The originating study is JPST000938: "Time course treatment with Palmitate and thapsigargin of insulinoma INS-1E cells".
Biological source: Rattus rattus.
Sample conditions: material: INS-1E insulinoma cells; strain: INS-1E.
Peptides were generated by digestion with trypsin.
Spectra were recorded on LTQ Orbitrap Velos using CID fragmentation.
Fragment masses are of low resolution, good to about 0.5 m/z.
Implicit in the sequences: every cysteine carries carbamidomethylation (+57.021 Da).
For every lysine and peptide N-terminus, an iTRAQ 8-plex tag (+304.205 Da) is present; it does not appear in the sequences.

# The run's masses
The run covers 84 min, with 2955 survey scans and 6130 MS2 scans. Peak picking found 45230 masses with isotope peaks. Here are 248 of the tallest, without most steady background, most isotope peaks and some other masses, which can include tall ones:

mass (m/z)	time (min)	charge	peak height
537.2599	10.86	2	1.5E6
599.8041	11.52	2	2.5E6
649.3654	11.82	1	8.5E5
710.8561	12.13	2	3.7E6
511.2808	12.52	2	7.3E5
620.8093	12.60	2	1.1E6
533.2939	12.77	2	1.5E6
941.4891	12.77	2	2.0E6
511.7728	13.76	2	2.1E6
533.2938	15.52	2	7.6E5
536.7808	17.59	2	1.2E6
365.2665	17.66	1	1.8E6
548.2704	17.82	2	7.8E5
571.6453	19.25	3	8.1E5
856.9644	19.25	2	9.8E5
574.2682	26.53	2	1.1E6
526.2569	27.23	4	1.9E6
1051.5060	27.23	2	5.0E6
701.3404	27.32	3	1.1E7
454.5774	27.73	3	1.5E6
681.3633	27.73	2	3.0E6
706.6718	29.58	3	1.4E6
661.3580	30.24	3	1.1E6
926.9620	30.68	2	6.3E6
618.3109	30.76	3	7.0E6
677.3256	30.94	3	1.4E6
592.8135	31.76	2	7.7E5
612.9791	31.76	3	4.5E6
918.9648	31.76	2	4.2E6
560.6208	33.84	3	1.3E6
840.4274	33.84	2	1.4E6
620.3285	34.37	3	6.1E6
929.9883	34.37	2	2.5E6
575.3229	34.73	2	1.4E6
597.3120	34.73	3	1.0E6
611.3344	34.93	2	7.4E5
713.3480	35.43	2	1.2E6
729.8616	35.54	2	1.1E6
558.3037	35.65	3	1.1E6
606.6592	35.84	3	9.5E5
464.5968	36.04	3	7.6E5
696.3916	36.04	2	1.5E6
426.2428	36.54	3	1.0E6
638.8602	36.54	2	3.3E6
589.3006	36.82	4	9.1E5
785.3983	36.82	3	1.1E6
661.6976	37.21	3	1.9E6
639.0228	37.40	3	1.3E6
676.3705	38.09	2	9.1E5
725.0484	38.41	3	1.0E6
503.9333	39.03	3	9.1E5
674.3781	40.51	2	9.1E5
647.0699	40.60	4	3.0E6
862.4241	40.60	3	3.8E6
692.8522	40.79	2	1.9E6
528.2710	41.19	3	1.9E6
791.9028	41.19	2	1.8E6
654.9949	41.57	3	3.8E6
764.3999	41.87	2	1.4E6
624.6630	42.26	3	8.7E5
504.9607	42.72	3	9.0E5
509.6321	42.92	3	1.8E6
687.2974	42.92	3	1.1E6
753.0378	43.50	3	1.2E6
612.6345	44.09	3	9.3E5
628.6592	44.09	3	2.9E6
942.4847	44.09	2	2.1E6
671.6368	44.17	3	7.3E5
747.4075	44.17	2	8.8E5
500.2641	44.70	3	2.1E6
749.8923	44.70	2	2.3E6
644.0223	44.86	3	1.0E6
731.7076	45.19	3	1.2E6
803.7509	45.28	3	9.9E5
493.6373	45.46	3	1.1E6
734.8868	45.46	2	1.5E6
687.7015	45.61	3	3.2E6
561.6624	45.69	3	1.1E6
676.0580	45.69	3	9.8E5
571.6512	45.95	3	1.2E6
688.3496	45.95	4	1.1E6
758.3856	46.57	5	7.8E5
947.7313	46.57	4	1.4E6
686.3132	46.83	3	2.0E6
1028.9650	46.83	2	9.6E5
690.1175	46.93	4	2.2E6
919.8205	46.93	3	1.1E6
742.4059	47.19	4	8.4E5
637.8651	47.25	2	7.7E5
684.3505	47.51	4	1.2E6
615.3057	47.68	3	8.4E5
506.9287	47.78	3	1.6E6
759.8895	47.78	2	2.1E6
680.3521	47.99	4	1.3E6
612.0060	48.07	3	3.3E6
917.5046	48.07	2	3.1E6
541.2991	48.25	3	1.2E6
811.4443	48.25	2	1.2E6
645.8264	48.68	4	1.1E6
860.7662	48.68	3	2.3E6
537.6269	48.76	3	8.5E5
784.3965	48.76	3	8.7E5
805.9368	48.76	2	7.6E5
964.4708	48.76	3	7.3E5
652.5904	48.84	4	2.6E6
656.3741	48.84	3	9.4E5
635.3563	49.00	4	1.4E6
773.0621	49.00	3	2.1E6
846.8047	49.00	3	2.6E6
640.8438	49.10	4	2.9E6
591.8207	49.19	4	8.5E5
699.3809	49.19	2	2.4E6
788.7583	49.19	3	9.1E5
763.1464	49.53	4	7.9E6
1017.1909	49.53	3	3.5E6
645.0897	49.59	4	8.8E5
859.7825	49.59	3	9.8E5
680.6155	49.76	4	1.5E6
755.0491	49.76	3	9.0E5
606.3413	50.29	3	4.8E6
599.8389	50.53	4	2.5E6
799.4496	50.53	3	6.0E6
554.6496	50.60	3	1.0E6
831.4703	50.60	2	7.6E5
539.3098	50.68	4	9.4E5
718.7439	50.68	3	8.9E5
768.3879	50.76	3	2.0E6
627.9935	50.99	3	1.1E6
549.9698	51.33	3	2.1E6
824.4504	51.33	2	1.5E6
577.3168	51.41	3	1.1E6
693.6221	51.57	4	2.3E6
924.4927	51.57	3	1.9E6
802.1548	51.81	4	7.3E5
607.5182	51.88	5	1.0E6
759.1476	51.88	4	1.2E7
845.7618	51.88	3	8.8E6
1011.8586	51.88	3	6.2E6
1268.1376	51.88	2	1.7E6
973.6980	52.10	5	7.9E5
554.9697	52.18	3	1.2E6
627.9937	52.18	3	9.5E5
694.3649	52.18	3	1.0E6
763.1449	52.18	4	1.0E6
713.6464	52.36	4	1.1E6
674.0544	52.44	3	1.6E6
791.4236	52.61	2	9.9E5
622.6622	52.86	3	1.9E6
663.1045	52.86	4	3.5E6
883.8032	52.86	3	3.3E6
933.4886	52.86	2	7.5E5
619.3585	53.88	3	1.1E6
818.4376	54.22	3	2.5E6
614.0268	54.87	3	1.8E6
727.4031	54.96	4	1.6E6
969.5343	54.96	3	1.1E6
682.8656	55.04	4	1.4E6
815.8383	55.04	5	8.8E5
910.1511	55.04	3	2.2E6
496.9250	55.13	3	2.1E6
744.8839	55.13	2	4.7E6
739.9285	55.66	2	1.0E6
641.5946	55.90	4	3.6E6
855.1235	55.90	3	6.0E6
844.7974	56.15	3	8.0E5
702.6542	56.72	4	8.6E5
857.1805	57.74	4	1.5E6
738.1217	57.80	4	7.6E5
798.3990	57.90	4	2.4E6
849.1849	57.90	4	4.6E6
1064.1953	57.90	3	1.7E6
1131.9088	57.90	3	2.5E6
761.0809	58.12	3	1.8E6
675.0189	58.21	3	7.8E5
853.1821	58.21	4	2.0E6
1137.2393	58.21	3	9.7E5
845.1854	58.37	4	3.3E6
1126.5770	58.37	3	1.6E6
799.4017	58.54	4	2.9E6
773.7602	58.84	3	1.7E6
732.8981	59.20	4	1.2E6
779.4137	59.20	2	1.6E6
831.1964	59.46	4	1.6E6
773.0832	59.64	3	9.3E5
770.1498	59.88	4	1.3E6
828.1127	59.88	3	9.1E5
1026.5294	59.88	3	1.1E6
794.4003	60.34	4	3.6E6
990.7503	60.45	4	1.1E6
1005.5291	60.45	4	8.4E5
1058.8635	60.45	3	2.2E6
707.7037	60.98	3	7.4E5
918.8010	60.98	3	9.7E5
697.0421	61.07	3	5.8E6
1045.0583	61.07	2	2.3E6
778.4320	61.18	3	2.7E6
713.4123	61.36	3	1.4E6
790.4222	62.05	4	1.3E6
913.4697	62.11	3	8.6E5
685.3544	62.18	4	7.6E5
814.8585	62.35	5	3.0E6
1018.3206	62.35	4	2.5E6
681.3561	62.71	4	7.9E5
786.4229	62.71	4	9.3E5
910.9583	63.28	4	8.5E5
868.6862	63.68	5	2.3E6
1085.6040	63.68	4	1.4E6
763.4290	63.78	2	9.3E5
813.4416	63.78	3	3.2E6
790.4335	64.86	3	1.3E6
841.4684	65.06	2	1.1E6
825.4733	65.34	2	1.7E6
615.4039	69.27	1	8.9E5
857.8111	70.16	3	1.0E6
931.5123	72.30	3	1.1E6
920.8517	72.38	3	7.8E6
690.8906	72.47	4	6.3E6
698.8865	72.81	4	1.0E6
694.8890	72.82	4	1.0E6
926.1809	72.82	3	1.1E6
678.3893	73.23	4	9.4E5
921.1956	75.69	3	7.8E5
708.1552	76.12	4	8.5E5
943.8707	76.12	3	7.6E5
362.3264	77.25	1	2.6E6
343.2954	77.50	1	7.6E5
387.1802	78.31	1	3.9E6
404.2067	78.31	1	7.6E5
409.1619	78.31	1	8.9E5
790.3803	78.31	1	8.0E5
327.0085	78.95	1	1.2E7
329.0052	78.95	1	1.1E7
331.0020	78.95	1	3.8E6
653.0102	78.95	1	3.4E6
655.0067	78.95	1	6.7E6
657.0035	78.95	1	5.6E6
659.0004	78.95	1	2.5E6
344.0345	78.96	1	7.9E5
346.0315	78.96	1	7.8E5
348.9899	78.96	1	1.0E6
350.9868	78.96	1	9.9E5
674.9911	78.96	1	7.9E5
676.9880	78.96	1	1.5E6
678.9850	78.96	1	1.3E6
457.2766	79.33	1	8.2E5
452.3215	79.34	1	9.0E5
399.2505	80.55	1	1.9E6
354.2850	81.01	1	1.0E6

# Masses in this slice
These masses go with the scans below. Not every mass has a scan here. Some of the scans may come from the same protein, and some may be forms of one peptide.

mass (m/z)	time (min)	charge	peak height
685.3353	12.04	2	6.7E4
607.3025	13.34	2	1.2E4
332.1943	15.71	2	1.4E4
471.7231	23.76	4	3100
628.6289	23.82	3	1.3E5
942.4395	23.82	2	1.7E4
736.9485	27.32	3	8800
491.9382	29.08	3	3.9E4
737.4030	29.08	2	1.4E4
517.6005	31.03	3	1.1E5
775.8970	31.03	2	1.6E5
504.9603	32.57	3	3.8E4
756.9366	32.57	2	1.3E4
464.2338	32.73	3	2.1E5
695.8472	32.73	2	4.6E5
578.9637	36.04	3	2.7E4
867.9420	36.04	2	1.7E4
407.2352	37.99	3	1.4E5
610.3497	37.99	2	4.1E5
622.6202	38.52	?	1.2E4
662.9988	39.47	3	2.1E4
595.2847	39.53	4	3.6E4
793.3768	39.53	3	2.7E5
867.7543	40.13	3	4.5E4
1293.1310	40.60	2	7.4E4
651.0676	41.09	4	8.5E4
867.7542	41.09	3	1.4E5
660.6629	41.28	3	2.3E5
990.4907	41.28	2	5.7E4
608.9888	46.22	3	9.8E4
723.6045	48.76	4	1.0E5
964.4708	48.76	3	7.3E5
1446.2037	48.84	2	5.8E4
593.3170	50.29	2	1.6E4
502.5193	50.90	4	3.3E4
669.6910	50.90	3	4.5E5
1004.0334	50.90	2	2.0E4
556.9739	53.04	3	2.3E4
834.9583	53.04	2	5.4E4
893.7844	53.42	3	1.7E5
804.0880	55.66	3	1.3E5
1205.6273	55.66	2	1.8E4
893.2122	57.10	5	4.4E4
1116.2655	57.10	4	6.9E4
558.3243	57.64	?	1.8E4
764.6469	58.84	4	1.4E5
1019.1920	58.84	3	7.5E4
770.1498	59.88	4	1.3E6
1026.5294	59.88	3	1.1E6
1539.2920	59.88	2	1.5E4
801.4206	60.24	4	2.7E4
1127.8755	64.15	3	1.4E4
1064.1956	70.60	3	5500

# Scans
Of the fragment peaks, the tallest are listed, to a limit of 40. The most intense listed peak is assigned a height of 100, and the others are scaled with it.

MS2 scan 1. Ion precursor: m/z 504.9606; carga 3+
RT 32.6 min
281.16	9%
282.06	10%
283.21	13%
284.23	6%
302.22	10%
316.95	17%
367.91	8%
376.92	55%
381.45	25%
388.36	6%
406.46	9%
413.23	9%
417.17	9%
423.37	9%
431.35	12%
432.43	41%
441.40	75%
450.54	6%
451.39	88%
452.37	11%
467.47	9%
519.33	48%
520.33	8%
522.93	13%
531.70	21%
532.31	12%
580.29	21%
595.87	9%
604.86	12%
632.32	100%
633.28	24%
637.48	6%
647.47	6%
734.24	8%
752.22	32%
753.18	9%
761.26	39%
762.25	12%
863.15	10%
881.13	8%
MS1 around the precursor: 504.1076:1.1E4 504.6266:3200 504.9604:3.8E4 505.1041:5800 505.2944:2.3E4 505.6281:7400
Fragment assignments: 451.39 y1, 580.29 y2, 637.48 y3, 752.22 y4, 376.92 y4²⁺, 881.13 y5, 441.40 y5²⁺, 519.33 b2, 632.32 b3, 761.26 b4, 381.45 b4²⁺, 467.47 b6²⁺, 531.70 b7²⁺, 522.93 b7-H2O²⁺, 452.37 y1 iso1, 520.33 b2 iso1, 633.28 b3 iso1, 753.18 y4 iso1, 762.25 b4 iso1
Sequence: TLIEN(deam)GEK (98%)
Protein: Nuclear pore glycoprotein p62 (Nup62, P17955, Rattus norvegicus)

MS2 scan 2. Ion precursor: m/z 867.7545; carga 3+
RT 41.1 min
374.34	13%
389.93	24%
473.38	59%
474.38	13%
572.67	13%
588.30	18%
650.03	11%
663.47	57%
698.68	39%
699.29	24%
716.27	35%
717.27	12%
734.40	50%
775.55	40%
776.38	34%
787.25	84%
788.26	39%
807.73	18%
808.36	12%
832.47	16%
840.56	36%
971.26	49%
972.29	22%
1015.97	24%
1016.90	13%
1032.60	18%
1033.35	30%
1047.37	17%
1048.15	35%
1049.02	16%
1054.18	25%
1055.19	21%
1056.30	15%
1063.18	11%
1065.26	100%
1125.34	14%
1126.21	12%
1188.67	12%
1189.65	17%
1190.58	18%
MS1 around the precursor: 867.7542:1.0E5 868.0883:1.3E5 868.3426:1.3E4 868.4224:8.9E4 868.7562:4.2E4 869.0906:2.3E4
Fragment assignments: 374.34 y3, 473.38 y4, 588.30 y5, 716.27 y6, 787.25 y7, 971.26 y9, 663.47 b9²⁺, 698.68 b10²⁺, 734.40 b11²⁺, 1065.26 b7 or b17²⁺, 474.38 y4 iso1, 717.27 y6 iso1, 788.26 y7 iso1, 972.29 y9 iso1
Sequence: ADRDESSPYAAM(diox)LAAQDVAQR (90%)
Protein: Small ribosomal subunit protein uS11 (Rps14, P13471, Rattus norvegicus)

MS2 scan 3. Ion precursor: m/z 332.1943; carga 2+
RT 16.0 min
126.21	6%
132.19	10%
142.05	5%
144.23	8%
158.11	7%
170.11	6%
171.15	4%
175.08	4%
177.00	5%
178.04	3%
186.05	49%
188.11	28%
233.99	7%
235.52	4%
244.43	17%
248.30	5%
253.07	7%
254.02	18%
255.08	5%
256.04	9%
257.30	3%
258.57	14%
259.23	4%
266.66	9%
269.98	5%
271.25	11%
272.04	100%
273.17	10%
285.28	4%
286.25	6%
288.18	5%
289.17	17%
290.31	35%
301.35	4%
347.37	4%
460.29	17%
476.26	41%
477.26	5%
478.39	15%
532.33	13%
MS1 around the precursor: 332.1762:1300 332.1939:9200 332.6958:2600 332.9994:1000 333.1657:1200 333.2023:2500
Fragment assignments: -
Sequence: unassigned

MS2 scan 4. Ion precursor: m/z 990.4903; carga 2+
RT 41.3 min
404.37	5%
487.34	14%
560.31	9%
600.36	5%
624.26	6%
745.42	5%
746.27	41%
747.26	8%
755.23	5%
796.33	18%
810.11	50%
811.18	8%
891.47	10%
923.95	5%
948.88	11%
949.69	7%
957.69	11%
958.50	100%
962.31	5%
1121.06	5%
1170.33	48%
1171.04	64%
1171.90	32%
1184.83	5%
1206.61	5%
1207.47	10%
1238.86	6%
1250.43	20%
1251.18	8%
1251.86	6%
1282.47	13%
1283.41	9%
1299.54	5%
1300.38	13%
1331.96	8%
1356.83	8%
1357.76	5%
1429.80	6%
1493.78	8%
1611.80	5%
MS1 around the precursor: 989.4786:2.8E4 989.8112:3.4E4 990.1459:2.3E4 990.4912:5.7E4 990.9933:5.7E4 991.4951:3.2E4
Fragment assignments: 487.34 y4, 600.36 y5, 796.33 y7, 1171.04 y10, 1356.83 y12, 810.11 y14²⁺, 624.26 b3, 1493.78 b11, 1171.90 y10 iso1, 1357.76 y12 iso1
Sequence: GM(ox)DADPYNPVLPTNR (90%)
Protein: RNA polymerase II-associated protein 3 (Rpap3, Q68FQ7, Rattus norvegicus)

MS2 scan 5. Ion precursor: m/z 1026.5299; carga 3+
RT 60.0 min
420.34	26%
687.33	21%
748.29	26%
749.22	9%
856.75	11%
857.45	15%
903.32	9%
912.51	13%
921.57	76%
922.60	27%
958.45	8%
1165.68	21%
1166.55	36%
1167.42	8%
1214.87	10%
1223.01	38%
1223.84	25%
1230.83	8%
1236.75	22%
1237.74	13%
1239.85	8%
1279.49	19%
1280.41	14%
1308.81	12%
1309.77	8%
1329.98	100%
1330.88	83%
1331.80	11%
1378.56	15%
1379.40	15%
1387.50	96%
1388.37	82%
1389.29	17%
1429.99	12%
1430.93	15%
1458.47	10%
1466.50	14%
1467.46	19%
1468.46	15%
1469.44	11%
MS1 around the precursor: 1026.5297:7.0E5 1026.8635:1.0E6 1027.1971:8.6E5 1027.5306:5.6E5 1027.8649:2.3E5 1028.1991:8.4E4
Fragment assignments: 687.33 y6, 903.32 y8, 1308.81 y11, 857.45 y14²⁺, 921.57 y15²⁺, 1165.68 y19²⁺, 1223.01 y20²⁺, 1279.49 y21²⁺, 1329.98 y22²⁺, 420.34 b1, 748.29 b4, 958.45 b6, 1236.75 b8, 1466.50 b10, 1239.85 b18²⁺, 912.51 y15-H2O²⁺, 1379.40 b21-H2O²⁺, 749.22 b4 iso1, 1237.74 b8 iso1, 1309.77 y11 iso1
Sequence: DTINPLYDETFRYEISESLLAQR (99%)
Protein: Synaptotagmin-like protein 4 (Sytl4, Q8VHQ7, Rattus norvegicus)

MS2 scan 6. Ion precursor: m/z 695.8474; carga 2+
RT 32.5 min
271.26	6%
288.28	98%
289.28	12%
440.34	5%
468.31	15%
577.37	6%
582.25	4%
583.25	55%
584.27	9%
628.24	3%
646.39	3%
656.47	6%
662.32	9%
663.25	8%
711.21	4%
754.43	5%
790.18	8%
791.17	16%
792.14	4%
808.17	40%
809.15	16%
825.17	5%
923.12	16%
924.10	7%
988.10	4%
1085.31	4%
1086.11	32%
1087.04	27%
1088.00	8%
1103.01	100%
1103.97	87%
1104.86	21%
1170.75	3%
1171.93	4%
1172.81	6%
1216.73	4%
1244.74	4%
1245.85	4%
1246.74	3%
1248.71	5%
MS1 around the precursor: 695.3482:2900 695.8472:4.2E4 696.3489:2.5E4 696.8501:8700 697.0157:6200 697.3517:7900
Fragment assignments: 288.28 y2, 808.17 y6, 923.12 y7, 468.31 b1, 583.25 b2, 711.21 b3, 825.17 b4, 662.32 y5-H2O, 790.18 y6-H2O, 791.17 y6-NH3, 1085.31 b6-H2O, 440.34 a1, 584.27 b2 iso1, 792.14 y6-NH3 iso1, 809.15 y6 iso1, 924.10 y7 iso1
Sequence: YDQNYDIR (99%)
Protein: AP-3 complex subunit beta (Ap3b2, A0ABK0LE23, Rattus norvegicus)

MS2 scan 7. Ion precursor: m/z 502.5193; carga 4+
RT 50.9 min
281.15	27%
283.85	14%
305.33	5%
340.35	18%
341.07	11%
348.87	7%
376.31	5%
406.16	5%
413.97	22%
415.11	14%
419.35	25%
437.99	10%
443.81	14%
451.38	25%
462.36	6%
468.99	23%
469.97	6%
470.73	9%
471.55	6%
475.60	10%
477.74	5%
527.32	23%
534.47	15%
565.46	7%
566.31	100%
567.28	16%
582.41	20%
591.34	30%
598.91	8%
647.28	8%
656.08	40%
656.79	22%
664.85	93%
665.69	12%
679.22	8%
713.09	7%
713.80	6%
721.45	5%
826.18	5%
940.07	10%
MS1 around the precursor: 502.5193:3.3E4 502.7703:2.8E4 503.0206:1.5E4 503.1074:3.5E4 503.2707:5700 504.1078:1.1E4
Fragment assignments: 451.38 y1, 566.31 y2, 283.85 y2²⁺, 340.35 y3²⁺, 413.97 y4²⁺, 477.74 y5²⁺, 534.47 y6²⁺, 598.91 y7²⁺, 656.79 y8²⁺, 419.35 b1, 582.41 b2, 470.73 b5²⁺, 527.32 b6²⁺, 591.34 b7²⁺, 664.85 b8²⁺, 721.45 b9²⁺, 468.99 y5-H2O²⁺, 567.28 y2 iso1
Sequence: NYNDELQFLDK (99%)
Protein: RNA-splicing ligase RtcB homolog (Rtcb, Q6AYT3, Rattus norvegicus)

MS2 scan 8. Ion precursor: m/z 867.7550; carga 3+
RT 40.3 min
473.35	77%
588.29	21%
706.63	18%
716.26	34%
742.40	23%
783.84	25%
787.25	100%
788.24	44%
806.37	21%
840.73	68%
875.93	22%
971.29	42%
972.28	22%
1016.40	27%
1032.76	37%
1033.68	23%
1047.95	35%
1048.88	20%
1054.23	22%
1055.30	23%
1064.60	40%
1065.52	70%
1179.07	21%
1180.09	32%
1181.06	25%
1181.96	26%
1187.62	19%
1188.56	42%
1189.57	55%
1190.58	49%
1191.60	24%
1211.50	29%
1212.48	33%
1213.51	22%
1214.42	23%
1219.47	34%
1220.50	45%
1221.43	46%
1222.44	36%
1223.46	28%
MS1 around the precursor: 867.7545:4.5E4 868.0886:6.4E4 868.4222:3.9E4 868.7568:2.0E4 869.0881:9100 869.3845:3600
Fragment assignments: 473.35 y4, 588.29 y5, 716.26 y6, 787.25 y7, 971.29 y9, 1214.42 b20²⁺, 788.24 y7 iso1, 972.28 y9 iso1
Sequence: ADRDESSPYAAM(diox)LAAQDVAQR (40%)
Protein: Small ribosomal subunit protein uS11 (Rps14, P13471, Rattus norvegicus), if the peptide is right

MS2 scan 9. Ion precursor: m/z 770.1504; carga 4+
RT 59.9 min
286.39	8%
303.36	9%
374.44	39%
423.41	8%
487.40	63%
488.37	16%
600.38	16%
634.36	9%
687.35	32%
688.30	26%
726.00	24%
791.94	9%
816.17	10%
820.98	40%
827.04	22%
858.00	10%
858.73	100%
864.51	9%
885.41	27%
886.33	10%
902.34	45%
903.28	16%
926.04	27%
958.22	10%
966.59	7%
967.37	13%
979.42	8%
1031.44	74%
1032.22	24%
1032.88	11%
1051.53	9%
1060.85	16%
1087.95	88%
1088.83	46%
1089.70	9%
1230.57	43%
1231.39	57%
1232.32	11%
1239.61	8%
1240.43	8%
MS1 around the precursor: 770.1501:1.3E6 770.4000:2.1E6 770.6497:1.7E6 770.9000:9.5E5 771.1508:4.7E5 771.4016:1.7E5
Fragment assignments: 303.36 y2, 374.44 y3, 487.40 y4, 600.38 y5, 687.35 y6, 979.42 y16²⁺, 1060.85 y17²⁺, 634.36 b3, 423.41 b5²⁺, 967.37 b13²⁺, 1031.44 b14²⁺, 1087.95 b15²⁺, 1239.61 b18²⁺, 1051.53 y17-H2O²⁺, 1230.57 b18-H2O²⁺, 885.41 b12²⁺ or y8-H2O, 488.37 y4 iso1
Sequence: DTINPLYDETFRYEISESLLAQR (99%)
Protein: Synaptotagmin-like protein 4 (Sytl4, Q8VHQ7, Rattus norvegicus)

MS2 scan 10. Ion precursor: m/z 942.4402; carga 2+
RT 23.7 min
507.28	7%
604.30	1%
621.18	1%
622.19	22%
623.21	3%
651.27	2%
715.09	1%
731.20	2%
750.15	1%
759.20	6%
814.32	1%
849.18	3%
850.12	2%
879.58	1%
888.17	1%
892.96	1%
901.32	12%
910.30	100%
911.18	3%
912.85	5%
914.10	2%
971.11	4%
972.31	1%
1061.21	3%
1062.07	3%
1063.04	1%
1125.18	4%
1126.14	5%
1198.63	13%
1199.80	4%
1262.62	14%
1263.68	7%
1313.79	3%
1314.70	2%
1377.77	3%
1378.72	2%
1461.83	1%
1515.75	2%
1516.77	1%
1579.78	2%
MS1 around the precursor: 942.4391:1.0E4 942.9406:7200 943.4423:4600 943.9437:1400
Fragment assignments: 1262.62 y10, 507.28 b2, 622.19 b3, 759.20 b4, 971.11 b6, 623.21 b3 iso1, 972.31 b6 iso1, 1263.68 y10 iso1
Sequence: SDDHPDVVYETM(ox)R (99%)
Protein: Adaptor protein, phosphotyrosine interacting with PH domain and leucine zipper 1 (Appl1, A0ABK0M7T7, Rattus norvegicus)

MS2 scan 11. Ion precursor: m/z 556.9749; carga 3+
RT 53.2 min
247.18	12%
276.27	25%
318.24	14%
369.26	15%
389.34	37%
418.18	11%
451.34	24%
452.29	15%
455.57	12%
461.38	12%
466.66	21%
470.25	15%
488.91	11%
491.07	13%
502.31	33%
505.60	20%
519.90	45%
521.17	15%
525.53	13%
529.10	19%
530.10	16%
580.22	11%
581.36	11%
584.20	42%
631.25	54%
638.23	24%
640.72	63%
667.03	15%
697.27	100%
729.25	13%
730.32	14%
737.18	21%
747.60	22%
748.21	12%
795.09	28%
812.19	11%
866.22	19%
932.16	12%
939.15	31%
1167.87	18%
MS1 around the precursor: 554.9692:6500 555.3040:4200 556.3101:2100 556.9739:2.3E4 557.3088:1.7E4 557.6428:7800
Fragment assignments: 276.27 y2, 389.34 y3, 502.31 y4, 631.25 y5, 730.32 y6, 466.66 y8²⁺, 638.23 b3, 470.25 b6²⁺, 519.90 b7²⁺, 584.20 b8²⁺, 640.72 b9²⁺, 697.27 b10²⁺, 748.21 b11²⁺, 461.38 b6-H2O²⁺
Sequence: FGEVSDVEIITR (99%)
Protein: Nucleolar protein 8 (Nol8, A0A1W2Q629, Rattus norvegicus)

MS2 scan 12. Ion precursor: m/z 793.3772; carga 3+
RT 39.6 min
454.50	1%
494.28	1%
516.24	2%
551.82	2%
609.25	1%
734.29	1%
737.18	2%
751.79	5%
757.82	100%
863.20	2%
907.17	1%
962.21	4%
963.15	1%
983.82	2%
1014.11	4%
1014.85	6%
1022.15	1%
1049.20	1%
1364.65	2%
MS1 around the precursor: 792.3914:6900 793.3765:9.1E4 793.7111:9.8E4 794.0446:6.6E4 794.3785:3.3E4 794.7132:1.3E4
Fragment assignments: 1014.11 y9, 863.20 b6, 962.21 b7, 963.15 b7 iso1
Sequence: AATGEEVSAEDLGGADLH(ox)CR (35%)
Protein: Methylcrotonoyl-CoA carboxylase beta chain, mitochondrial (Mccc2, Q5XIT9, Rattus norvegicus), if the peptide is right

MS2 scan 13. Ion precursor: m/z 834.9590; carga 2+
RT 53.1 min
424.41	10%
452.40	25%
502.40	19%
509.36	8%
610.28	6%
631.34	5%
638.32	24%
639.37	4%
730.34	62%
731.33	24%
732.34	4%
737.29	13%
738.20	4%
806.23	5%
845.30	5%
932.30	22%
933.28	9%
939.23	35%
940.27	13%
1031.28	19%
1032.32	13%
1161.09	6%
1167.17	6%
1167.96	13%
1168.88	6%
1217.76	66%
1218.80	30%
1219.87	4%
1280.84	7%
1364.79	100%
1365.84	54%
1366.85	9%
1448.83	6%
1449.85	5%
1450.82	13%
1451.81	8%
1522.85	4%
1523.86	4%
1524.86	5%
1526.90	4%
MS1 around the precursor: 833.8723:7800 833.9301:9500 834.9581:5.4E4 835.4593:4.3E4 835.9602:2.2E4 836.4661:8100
The same neutral mass as scan 11, in a different charge state and at about the same time. The peaks in common include scan 11's b3, y4, y5 and y6.
Fragment assignments: 502.40 y4, 631.34 y5, 730.34 y6, 845.30 y7, 932.30 y8, 1217.76 y11, 452.40 b1, 509.36 b2, 638.32 b3, 737.29 b4, 939.23 b6, 1280.84 b9, 424.41 a1, 610.28 a3, 639.37 b3 iso1, 731.33 y6 iso1, 738.20 b4 iso1, 933.28 y8 iso1, 940.27 b6 iso1, 1218.80 y11 iso1
Sequence: FGEVSDVEIITR (99%)
Protein: Nucleolar protein 8 (Nol8, A0A1W2Q629, Rattus norvegicus)

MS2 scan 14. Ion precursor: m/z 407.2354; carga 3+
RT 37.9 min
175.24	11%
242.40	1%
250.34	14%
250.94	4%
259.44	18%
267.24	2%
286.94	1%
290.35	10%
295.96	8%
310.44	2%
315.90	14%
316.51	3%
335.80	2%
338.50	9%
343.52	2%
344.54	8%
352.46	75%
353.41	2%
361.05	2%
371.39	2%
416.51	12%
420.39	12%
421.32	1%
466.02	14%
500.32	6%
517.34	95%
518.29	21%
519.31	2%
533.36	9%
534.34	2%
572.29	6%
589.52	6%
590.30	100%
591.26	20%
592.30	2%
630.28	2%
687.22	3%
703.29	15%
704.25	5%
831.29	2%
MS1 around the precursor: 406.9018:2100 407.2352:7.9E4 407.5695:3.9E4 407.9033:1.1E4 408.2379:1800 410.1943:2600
Fragment assignments: 175.24 y1, 290.35 y2, 517.34 y4, 259.44 y4²⁺, 630.28 y5, 315.90 y5²⁺, 687.22 y6, 344.54 y6²⁺, 420.39 b1, 533.36 b2, 590.30 b3, 703.29 b4, 352.46 b4²⁺, 416.51 b5²⁺, 466.02 b6²⁺, 500.32 y4-NH3, 250.34 y4-H2O²⁺, 572.29 b3-H2O, 421.32 b1 iso1, 518.29 y4 iso1, 534.34 b2 iso1, 591.26 b3 iso1, 704.25 b4 iso1
Sequence: DLGIQVDR (99%)
Protein: DNA (cytosine-5)-methyltransferase 3A (Dnmt3a, Q1LZ53, Rattus norvegicus)

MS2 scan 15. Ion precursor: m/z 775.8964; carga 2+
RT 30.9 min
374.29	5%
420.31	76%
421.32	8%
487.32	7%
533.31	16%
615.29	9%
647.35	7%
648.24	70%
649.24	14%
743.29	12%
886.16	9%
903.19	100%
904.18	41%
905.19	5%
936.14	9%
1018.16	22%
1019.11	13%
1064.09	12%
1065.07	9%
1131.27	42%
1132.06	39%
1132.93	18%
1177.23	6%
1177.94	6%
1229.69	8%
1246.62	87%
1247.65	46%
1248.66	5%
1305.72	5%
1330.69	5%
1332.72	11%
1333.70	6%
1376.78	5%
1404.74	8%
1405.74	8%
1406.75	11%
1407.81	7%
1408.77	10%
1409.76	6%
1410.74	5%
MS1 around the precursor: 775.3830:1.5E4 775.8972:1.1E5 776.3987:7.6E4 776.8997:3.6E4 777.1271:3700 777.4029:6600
Fragment assignments: 374.29 y3, 487.32 y4, 615.29 y5, 743.29 y6, 903.19 y7, 1018.16 y8, 1131.27 y9, 420.31 b1, 533.31 b2, 648.24 b3, 936.14 b5, 1177.23 b7, 1305.72 b8, 1376.78 b9, 886.16 y7-NH3, 421.32 b1 iso1, 649.24 b3 iso1, 904.18 y7 iso1, 1019.11 y8 iso1
Sequence: DLDCQQLQAR (99%)
Protein: Early endosome antigen 1 (Eea1, A0A8I6AIN6, Rattus norvegicus)

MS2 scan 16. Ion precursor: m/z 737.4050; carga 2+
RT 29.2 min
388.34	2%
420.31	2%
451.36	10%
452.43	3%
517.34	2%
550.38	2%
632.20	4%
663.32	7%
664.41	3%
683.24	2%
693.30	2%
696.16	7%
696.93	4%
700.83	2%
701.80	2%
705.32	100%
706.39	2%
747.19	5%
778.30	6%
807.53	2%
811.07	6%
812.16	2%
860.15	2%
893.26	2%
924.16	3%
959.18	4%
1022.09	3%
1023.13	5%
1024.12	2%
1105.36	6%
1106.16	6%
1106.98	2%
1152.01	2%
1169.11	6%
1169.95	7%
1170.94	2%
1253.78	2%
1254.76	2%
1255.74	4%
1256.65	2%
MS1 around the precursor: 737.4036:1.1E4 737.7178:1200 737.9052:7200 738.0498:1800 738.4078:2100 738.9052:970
Fragment assignments: 451.36 y1, 663.32 y3, 778.30 y4, 893.26 y5, 696.16 b3, 811.07 b4, 924.16 b5, 1023.13 b6, 452.43 y1 iso1, 664.41 y3 iso1, 812.16 b4 iso1, 1024.12 b6 iso1
Sequence: M(ox)EDDLVK (99%)
Protein: Ribosomal RNA processing 1B (Rrp1b, A0ABK0LB97, Rattus norvegicus)

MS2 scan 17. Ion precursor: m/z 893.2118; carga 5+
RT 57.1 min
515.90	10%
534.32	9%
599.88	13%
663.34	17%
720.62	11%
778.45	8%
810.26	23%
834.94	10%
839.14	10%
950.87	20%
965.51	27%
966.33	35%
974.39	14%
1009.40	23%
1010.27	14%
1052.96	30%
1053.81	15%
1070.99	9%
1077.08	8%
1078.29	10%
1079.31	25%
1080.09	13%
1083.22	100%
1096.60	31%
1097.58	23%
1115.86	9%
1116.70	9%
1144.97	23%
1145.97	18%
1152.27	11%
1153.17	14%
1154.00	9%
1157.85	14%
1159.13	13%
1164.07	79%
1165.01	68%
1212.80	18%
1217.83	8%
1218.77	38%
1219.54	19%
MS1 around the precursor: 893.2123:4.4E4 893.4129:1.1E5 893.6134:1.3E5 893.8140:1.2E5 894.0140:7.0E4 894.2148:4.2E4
Fragment assignments: 778.45 y11²⁺, 834.94 y12²⁺, 966.33 y14²⁺, 1009.40 y15²⁺, 1052.96 y16²⁺, 1096.60 y17²⁺, 1153.17 y18²⁺, 1083.22 y27³⁺, 1164.07 y30³⁺, 534.32 b3, 663.34 b4, 810.26 b5, 974.39 b16²⁺, 839.14 b13²⁺ or y20³⁺
Sequence: SAAEM(ox)YGSVPEHPSPSPLLSSSFDLDYDFQRDYYDR (90%)
Protein: Heterogeneous nuclear ribonucleoprotein C, isoform CRA_a (Hnrnpc, A6KEG3, Rattus norvegicus)

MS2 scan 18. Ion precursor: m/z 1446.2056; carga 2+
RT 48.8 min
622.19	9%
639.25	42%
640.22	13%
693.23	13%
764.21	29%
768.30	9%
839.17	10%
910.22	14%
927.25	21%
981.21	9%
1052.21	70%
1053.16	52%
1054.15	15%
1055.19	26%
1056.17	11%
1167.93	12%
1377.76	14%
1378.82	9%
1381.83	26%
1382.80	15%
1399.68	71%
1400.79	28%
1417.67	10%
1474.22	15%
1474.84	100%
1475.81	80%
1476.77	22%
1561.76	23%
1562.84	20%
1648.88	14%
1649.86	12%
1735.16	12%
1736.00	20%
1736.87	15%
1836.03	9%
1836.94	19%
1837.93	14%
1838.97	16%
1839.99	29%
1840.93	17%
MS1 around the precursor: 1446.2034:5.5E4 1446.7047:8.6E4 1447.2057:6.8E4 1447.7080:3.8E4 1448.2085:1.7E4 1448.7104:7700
Fragment assignments: 639.25 y5, 768.30 y6, 1052.21 y10, 1377.76 y13, 1474.84 y14, 1561.76 y15, 1648.88 y16, 1736.00 y17, 1836.94 y18, 693.23 b4, 764.21 b5, 1417.67 b11, 1839.99 b15, 1399.68 b11-H2O, 622.19 b3 or y5-NH3, 910.22 y18-H2O²⁺ or y8, 640.22 y5 iso1, 1053.16 y10 iso1, 1378.82 y13 iso1, 1475.81 y14 iso1, 1562.84 y15 iso1, 1649.86 y16 iso1, 1736.87 y17 iso1, 1837.93 y18 iso1, 1840.93 b15 iso1
Sequence: ESTAAYQTSSSPPIDAAAAEPYGFR (99%)
Protein: Microtubule-associated protein 1B (Map1b, P15205, Rattus norvegicus)

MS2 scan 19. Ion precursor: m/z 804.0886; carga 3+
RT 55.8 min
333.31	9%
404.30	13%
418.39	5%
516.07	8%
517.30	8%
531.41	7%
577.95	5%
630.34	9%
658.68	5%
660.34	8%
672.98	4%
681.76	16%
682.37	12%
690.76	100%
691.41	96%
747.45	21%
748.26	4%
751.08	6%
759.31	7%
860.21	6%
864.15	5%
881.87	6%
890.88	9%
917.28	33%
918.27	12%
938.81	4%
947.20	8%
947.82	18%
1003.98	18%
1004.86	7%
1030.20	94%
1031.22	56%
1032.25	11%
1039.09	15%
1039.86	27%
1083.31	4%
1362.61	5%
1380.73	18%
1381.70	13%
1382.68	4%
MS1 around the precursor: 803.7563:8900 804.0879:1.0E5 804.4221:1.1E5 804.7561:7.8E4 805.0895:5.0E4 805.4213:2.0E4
Fragment assignments: 333.31 y3, 404.30 y4, 630.34 y6, 759.31 y7, 577.95 y10²⁺, 1380.73 y12, 690.76 y12²⁺, 747.45 y13²⁺, 418.39 b1, 531.41 b2, 660.34 b3, 917.28 b5, 516.07 b6²⁺, 890.88 b12²⁺, 947.82 b13²⁺, 1003.98 b14²⁺, 1039.86 b15²⁺, 1083.31 b16²⁺, 1362.61 y12-H2O, 681.76 y12-H2O²⁺, 881.87 b12-H2O²⁺, 918.27 b5 iso1, 1381.70 y12 iso1
Sequence: LLEEQLPEM(ox)M(ox)TELLASAR (99%)
Protein: Cap binding complex dependent translation initiation factor (Ctif, D3ZD47, Rattus norvegicus)

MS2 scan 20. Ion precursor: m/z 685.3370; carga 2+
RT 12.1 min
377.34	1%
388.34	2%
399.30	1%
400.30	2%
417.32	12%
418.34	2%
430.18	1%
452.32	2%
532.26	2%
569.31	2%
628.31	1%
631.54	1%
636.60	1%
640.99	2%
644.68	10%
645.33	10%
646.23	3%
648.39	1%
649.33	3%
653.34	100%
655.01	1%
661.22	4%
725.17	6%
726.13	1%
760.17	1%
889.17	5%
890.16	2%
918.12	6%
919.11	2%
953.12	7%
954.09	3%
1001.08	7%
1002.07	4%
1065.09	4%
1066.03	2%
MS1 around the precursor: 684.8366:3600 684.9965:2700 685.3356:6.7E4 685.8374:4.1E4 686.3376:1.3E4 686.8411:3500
Fragment assignments: 417.32 y3, 645.33 y5, 452.32 b1, 725.17 b4, 418.34 y3 iso1, 646.23 y5 iso1, 726.13 b4 iso1
Sequence: M(ox)GTDIDQNR (99%)
Protein: CWF19 like cell cycle control factor 2 (Cwf19l2, A0ABK0M071, Rattus norvegicus)

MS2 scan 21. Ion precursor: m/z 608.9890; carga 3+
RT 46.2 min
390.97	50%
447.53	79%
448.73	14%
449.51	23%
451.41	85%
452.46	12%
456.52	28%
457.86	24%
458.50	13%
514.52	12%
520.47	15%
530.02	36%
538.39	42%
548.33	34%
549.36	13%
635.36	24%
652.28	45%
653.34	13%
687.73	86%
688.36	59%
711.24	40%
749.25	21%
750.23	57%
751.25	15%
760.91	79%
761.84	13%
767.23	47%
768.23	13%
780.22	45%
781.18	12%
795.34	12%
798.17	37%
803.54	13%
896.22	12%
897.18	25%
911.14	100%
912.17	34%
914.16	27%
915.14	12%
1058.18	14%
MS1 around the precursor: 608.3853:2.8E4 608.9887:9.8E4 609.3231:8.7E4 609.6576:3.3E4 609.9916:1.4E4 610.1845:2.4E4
Fragment assignments: 451.41 y1, 538.39 y2, 652.28 y3, 767.23 y4, 457.86 y5²⁺, 514.52 y6²⁺, 548.33 b3, 711.24 b4, 798.17 b5, 456.52 b6²⁺, 530.02 b7²⁺, 687.73 b10²⁺, 749.25 y4-H2O, 635.36 b9-H2O²⁺ or y3-NH3, 452.46 y1 iso1, 549.36 b3 iso1, 653.34 y3 iso1, 768.23 y4 iso1
Sequence: DGAYSLFDNSK (99%)
Protein: Mediator of RNA polymerase II transcription subunit 14 (Med14, D4A020, Rattus norvegicus)

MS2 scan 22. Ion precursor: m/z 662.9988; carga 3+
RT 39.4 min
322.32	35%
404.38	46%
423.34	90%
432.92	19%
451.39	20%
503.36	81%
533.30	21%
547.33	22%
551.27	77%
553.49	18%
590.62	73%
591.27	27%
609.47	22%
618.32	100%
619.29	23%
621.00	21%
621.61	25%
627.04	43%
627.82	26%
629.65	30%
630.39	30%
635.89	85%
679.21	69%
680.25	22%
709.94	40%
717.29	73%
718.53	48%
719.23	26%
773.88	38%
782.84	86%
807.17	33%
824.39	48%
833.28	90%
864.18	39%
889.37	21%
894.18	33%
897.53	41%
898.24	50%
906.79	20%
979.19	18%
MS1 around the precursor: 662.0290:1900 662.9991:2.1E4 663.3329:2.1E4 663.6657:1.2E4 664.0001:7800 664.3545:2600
Fragment assignments: 322.32 y2, 423.34 y3, 551.27 y4, 679.21 y5, 807.17 y6, 635.89 y10²⁺, 503.36 b2, 618.32 b3, 717.29 b4, 432.92 b5²⁺, 547.33 b7²⁺, 590.62 b8²⁺, 719.23 b10²⁺, 782.84 b11²⁺, 833.28 b12²⁺, 906.79 b13²⁺, 533.30 y4-H2O, 553.49 y9-H2O²⁺, 709.94 b10-H2O²⁺, 404.38 b1 or y6²⁺, 619.29 b3 iso1, 680.25 y5 iso1
Sequence: VVDVM(ox)DNSQQQTFR (99%)
Protein: WD repeat and HMG-box DNA-binding protein 1 (Wdhd1, D3ZN63, Rattus norvegicus)

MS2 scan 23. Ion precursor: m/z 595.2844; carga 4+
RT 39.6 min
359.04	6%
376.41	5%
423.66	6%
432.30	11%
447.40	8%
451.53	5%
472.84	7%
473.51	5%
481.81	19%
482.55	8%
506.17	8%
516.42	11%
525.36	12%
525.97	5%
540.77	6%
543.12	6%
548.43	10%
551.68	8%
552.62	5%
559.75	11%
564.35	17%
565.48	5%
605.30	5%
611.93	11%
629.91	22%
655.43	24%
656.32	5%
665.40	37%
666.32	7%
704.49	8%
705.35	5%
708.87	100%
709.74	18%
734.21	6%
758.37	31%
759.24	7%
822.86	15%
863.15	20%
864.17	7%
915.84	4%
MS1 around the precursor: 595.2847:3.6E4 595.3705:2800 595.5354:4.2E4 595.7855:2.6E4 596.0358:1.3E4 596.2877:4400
Fragment assignments: 629.91 y11²⁺, 665.40 y12²⁺, 708.87 y13²⁺, 758.37 y14²⁺, 376.41 b1, 447.40 b2, 548.43 b3, 432.30 b6²⁺, 525.36 b8²⁺, 822.86 y15²⁺ or b15-H2O²⁺
Sequence: AATGEEVSAEDLGGADLH(ox)CR (65%)
Protein: Methylcrotonoyl-CoA carboxylase beta chain, mitochondrial (Mccc2, Q5XIT9, Rattus norvegicus), if the peptide is right

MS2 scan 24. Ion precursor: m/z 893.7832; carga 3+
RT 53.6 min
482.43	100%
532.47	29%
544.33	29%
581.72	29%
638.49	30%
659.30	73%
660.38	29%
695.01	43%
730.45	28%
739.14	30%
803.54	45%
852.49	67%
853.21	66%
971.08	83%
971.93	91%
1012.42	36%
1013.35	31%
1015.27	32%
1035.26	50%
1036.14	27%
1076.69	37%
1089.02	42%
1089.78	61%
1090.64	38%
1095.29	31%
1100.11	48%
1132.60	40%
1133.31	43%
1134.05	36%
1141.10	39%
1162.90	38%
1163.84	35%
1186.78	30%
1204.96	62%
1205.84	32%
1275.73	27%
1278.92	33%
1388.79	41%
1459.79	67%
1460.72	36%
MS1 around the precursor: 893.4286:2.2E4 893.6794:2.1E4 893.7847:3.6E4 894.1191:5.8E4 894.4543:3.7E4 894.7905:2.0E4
Fragment assignments: 482.43 y4, 638.49 b3, 532.47 b7²⁺, 581.72 b8²⁺, 1275.73 b9, 1388.79 b10, 695.01 b10²⁺, 1459.79 b11, 730.45 b11²⁺, 1204.96 b19²⁺, 1460.72 b11 iso1
Sequence: AM(ox)DPQAEVLLAYEM(ox)NGQPLPR (90%)
Protein: Sulfite oxidase, mitochondrial (Suox, Q07116, Rattus norvegicus)

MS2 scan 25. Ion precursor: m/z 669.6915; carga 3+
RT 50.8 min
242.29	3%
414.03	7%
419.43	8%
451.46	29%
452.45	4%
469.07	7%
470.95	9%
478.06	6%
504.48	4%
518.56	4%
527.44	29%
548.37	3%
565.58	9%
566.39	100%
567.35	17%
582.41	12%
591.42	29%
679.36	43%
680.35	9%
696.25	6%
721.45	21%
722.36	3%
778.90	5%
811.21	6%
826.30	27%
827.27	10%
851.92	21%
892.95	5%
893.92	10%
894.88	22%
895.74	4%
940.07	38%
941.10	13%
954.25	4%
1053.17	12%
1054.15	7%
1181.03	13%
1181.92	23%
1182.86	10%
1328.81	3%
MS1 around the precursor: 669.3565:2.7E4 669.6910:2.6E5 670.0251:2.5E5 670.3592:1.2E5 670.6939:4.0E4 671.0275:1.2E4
Same neutral mass as scan 7, at another charge and at about the same time. The peaks in common include that scan's b5²⁺, b6²⁺, b7²⁺, b9²⁺, y1, y2, y4²⁺ and y5²⁺.
Fragment assignments: 451.46 y1, 566.39 y2, 679.36 y3, 826.30 y4, 414.03 y4²⁺, 478.06 y5²⁺, 419.43 b1, 582.41 b2, 696.25 b3, 811.21 b4, 470.95 b5²⁺, 527.44 b6²⁺, 591.42 b7²⁺, 1328.81 b8, 721.45 b9²⁺, 778.90 b10²⁺, 548.37 y2-H2O, 518.56 b6-H2O²⁺, 452.45 y1 iso1, 567.35 y2 iso1, 680.35 y3 iso1, 827.27 y4 iso1
Sequence: NYNDELQFLDK (99%)
Protein: RNA-splicing ligase RtcB homolog (Rtcb, Q6AYT3, Rattus norvegicus)

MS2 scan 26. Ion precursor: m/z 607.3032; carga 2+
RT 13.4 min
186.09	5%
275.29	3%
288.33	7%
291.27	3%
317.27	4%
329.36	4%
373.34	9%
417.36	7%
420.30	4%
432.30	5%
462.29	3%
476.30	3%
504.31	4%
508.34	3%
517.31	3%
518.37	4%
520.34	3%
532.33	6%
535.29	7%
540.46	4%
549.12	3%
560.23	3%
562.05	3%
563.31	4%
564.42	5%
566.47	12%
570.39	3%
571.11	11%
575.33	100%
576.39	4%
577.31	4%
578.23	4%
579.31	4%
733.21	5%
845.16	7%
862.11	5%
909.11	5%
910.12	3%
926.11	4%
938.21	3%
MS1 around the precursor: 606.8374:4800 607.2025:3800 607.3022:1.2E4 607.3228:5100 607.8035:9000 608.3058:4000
Fragment assignments: 288.33 y2, 417.36 y3, 532.33 y4, 535.29 b2, 517.31 b2-H2O
Sequence: TEM(ox)DEIR (70%)
Protein: ATP-binding cassette sub-family A member 2 (Abca2, Q9ESR9, Rattus norvegicus), if the peptide is right

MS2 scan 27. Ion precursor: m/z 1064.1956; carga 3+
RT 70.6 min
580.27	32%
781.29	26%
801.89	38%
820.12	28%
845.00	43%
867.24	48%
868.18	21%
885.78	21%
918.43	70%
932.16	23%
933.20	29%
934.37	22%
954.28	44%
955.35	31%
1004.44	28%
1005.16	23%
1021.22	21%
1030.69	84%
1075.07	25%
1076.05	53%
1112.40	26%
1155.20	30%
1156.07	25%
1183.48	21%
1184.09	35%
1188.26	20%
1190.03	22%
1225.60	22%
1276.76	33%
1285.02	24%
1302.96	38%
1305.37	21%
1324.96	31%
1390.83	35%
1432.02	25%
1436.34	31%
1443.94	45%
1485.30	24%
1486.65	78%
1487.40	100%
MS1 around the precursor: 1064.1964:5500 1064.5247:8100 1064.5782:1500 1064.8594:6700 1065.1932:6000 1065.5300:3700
Fragment assignments: 580.27 y2, 867.24 y5, 954.28 y6, 1112.40 y8, 1183.48 y9, 1225.60 y20²⁺, 918.43 b12²⁺, 1004.44 b14²⁺, 1075.07 y17-H2O²⁺ or b16²⁺, 868.18 y5 iso1, 955.35 y6 iso1
Sequence: LCYVALDFEQEM(diox)ATAASSSSLEK (35%)
Protein: Actin, cytoplasmic 1 (Actb, P60711, Rattus norvegicus) (or a close relative), if the peptide is right

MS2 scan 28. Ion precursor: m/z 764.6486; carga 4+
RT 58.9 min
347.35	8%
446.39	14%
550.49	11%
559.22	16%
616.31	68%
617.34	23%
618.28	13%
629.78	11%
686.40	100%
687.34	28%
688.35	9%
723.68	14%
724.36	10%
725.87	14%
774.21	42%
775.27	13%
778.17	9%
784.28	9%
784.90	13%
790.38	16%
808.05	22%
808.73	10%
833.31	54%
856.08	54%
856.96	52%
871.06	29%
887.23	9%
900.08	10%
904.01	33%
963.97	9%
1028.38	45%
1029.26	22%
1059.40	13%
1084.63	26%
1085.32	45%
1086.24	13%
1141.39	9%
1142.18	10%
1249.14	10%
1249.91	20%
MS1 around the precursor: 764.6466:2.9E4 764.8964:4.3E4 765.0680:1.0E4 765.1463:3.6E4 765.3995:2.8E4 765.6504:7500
Fragment assignments: 347.35 y3, 446.39 y4, 559.22 y5, 616.31 y6, 774.21 y8, 887.23 y9, 856.08 b13²⁺, 900.08 b14²⁺, 963.97 b15²⁺, 1028.38 b16²⁺, 1085.32 b17²⁺, 1141.39 b18²⁺, 1249.14 b21²⁺, 617.34 y6 iso1, 775.27 y8 iso1
Sequence: FEFTPGRDTAEGVSQELISAGLVDGR (90%)
Protein: Serine/threonine-protein kinase OSR1 (Oxsr1, A0A8I5ZNK2, Rattus norvegicus)

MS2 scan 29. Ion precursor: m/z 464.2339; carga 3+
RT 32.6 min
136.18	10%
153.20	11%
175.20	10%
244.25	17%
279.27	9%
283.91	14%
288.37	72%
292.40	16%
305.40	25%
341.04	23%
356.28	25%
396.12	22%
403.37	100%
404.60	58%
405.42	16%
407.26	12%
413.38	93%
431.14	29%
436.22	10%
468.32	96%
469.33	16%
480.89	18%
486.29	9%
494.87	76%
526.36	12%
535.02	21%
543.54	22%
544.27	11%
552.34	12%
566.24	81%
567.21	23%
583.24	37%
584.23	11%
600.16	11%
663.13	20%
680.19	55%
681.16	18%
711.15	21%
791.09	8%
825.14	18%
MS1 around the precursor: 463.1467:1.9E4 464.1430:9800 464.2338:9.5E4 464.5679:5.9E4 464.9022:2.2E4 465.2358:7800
The same neutral mass as scan 6, at another charge and at about the same time. Shared peaks include that scan's b1, b2, b3 and y2.
Fragment assignments: 175.20 y1, 288.37 y2, 403.37 y3, 566.24 y4, 283.91 y4²⁺, 680.19 y5, 341.04 y5²⁺, 468.32 b1, 583.24 b2, 711.15 b3, 413.38 b4²⁺, 494.87 b5²⁺, 552.34 b6²⁺, 791.09 y6-NH3, 136.18 imm(Y), 469.33 b1 iso1, 567.21 y4 iso1, 584.23 b2 iso1, 681.16 y5 iso1
Sequence: YDQNYDIR (99%)
Protein: AP-3 complex subunit beta (Ap3b2, A0ABK0LE23, Rattus norvegicus)

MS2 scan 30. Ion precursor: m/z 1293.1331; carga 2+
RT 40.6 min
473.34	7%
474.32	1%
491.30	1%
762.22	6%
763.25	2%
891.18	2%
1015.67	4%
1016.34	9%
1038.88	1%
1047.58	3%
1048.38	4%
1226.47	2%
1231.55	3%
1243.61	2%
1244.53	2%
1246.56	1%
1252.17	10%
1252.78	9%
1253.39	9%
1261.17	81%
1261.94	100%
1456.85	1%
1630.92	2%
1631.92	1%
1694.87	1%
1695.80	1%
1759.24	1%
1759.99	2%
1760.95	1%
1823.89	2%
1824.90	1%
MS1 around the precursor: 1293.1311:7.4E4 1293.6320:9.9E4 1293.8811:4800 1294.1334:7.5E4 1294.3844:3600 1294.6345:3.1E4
Fragment assignments: 762.22 b4, 1047.58 b7-H2O, 1048.38 b7-NH3, 763.25 b4 iso1
Sequence: ADRDESSPYAAM(ox)LAAQDVAQR (60%)
Protein: Small ribosomal subunit protein uS11 (Rps14, P13471, Rattus norvegicus), if the peptide is right

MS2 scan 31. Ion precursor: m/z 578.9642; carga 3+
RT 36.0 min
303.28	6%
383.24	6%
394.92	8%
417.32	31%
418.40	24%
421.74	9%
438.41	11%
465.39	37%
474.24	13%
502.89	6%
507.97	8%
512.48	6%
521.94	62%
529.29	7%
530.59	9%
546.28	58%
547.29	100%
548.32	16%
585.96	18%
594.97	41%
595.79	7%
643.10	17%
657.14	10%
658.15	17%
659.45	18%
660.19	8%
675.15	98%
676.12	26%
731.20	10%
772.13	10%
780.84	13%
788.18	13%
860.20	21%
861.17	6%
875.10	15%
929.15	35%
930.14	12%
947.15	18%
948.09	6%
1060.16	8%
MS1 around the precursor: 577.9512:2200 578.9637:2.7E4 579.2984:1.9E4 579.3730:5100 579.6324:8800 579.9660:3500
Fragment assignments: 417.32 y3, 675.15 y5, 788.18 y6, 394.92 y6²⁺, 875.10 y7, 438.41 y7²⁺, 502.89 y8²⁺, 547.29 b2, 731.20 b4, 860.20 b5, 947.15 b6, 474.24 b6²⁺, 530.59 b7²⁺, 660.19 b9²⁺, 780.84 b11²⁺, 657.14 y5-H2O, 658.15 y5-NH3, 465.39 b6-H2O²⁺, 521.94 b7-H2O²⁺, 546.28 y9²⁺ or y4, 594.97 y10²⁺ or b8²⁺, 548.32 b2 iso1, 676.12 y5 iso1, 861.17 b5 iso1, 948.09 b6 iso1
Sequence: LEPSESLEENQR (99%)
Protein: Neurofibromin (Nf1, P97526, Rattus norvegicus)

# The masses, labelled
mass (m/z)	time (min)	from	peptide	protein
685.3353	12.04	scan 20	M(ox)GTDIDQNR	Cwf19l2
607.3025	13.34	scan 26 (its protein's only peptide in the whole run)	TEM(ox)DEIR (uncertain)	Abca2, if the peptide is right (rests on one peptide)
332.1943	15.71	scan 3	unknown	-
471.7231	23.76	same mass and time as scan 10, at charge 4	SDDHPDVVYETM(ox)R	Appl1
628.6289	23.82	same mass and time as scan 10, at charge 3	SDDHPDVVYETM(ox)R	Appl1
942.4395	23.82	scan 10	SDDHPDVVYETM(ox)R	Appl1
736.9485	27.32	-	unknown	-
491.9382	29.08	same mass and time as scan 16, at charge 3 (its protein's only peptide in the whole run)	M(ox)EDDLVK	Rrp1b (rests on one peptide)
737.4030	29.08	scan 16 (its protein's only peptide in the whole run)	M(ox)EDDLVK	Rrp1b (rests on one peptide)
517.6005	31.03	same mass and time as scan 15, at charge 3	DLDCQQLQAR	Eea1
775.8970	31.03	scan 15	DLDCQQLQAR	Eea1
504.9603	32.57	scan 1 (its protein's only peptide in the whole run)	TLIEN(deam)GEK	Nup62 (rests on one peptide)
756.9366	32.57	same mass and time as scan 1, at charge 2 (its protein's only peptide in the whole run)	TLIEN(deam)GEK	Nup62 (rests on one peptide)
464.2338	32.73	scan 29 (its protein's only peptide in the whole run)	YDQNYDIR	Ap3b2 (rests on one peptide)
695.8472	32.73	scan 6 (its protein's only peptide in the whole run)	YDQNYDIR	Ap3b2 (rests on one peptide)
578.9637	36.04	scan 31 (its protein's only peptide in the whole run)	LEPSESLEENQR	Nf1 (rests on one peptide)
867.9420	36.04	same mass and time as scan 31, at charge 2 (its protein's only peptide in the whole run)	LEPSESLEENQR	Nf1 (rests on one peptide)
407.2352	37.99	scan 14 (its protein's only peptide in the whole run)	DLGIQVDR	Dnmt3a (rests on one peptide)
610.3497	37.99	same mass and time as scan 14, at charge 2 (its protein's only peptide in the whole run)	DLGIQVDR	Dnmt3a (rests on one peptide)
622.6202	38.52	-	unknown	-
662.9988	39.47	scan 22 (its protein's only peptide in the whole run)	VVDVM(ox)DNSQQQTFR	Wdhd1 (rests on one peptide)
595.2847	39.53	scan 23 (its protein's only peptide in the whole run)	AATGEEVSAEDLGGADLH(ox)CR (uncertain)	Mccc2, if the peptide is right (rests on one peptide)
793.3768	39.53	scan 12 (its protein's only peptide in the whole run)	AATGEEVSAEDLGGADLH(ox)CR (only a guess)	Mccc2, if the peptide is right (rests on one peptide)
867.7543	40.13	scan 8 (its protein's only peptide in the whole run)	ADRDESSPYAAM(diox)LAAQDVAQR (only a guess)	Rps14, if the peptide is right (rests on one peptide)
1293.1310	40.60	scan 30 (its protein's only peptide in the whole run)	ADRDESSPYAAM(ox)LAAQDVAQR (uncertain)	Rps14, if the peptide is right (rests on one peptide)
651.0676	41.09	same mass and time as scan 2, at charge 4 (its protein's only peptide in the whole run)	ADRDESSPYAAM(diox)LAAQDVAQR	Rps14 (rests on one peptide)
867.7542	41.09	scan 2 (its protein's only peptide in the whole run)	ADRDESSPYAAM(diox)LAAQDVAQR	Rps14 (rests on one peptide)
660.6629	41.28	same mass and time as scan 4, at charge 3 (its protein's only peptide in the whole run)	GM(ox)DADPYNPVLPTNR	Rpap3 (rests on one peptide)
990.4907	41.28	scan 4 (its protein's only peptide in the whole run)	GM(ox)DADPYNPVLPTNR	Rpap3 (rests on one peptide)
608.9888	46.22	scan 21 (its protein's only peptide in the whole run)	DGAYSLFDNSK	Med14 (rests on one peptide)
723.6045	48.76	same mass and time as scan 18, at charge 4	ESTAAYQTSSSPPIDAAAAEPYGFR	Map1b
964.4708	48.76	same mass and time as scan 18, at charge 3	ESTAAYQTSSSPPIDAAAAEPYGFR	Map1b
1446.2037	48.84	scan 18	ESTAAYQTSSSPPIDAAAAEPYGFR	Map1b
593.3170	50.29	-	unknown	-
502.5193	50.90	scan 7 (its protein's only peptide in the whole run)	NYNDELQFLDK	Rtcb (rests on one peptide)
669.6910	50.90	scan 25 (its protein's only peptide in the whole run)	NYNDELQFLDK	Rtcb (rests on one peptide)
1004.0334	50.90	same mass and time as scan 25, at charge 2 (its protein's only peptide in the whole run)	NYNDELQFLDK	Rtcb (rests on one peptide)
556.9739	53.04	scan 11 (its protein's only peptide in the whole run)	FGEVSDVEIITR	Nol8 (rests on one peptide)
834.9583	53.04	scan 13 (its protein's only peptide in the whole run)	FGEVSDVEIITR	Nol8 (rests on one peptide)
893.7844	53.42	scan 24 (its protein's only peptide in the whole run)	AM(ox)DPQAEVLLAYEM(ox)NGQPLPR	Suox (rests on one peptide)
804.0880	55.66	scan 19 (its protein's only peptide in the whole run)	LLEEQLPEM(ox)M(ox)TELLASAR	Ctif (rests on one peptide)
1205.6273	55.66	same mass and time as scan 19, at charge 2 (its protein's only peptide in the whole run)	LLEEQLPEM(ox)M(ox)TELLASAR	Ctif (rests on one peptide)
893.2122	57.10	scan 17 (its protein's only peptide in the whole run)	SAAEM(ox)YGSVPEHPSPSPLLSSSFDLDYDFQRDYYDR	Hnrnpc (rests on one peptide)
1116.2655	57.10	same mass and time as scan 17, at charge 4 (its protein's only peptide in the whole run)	SAAEM(ox)YGSVPEHPSPSPLLSSSFDLDYDFQRDYYDR	Hnrnpc (rests on one peptide)
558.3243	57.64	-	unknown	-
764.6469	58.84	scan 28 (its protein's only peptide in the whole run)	FEFTPGRDTAEGVSQELISAGLVDGR	Oxsr1 (rests on one peptide)
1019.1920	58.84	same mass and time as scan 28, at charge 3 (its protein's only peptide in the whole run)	FEFTPGRDTAEGVSQELISAGLVDGR	Oxsr1 (rests on one peptide)
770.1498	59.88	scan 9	DTINPLYDETFRYEISESLLAQR	Sytl4
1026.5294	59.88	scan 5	DTINPLYDETFRYEISESLLAQR	Sytl4
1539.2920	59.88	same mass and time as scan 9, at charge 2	DTINPLYDETFRYEISESLLAQR	Sytl4
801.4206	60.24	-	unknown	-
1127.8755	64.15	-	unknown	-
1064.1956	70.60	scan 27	LCYVALDFEQEM(diox)ATAASSSSLEK (only a guess)	Actb (or a close relative), if the peptide is right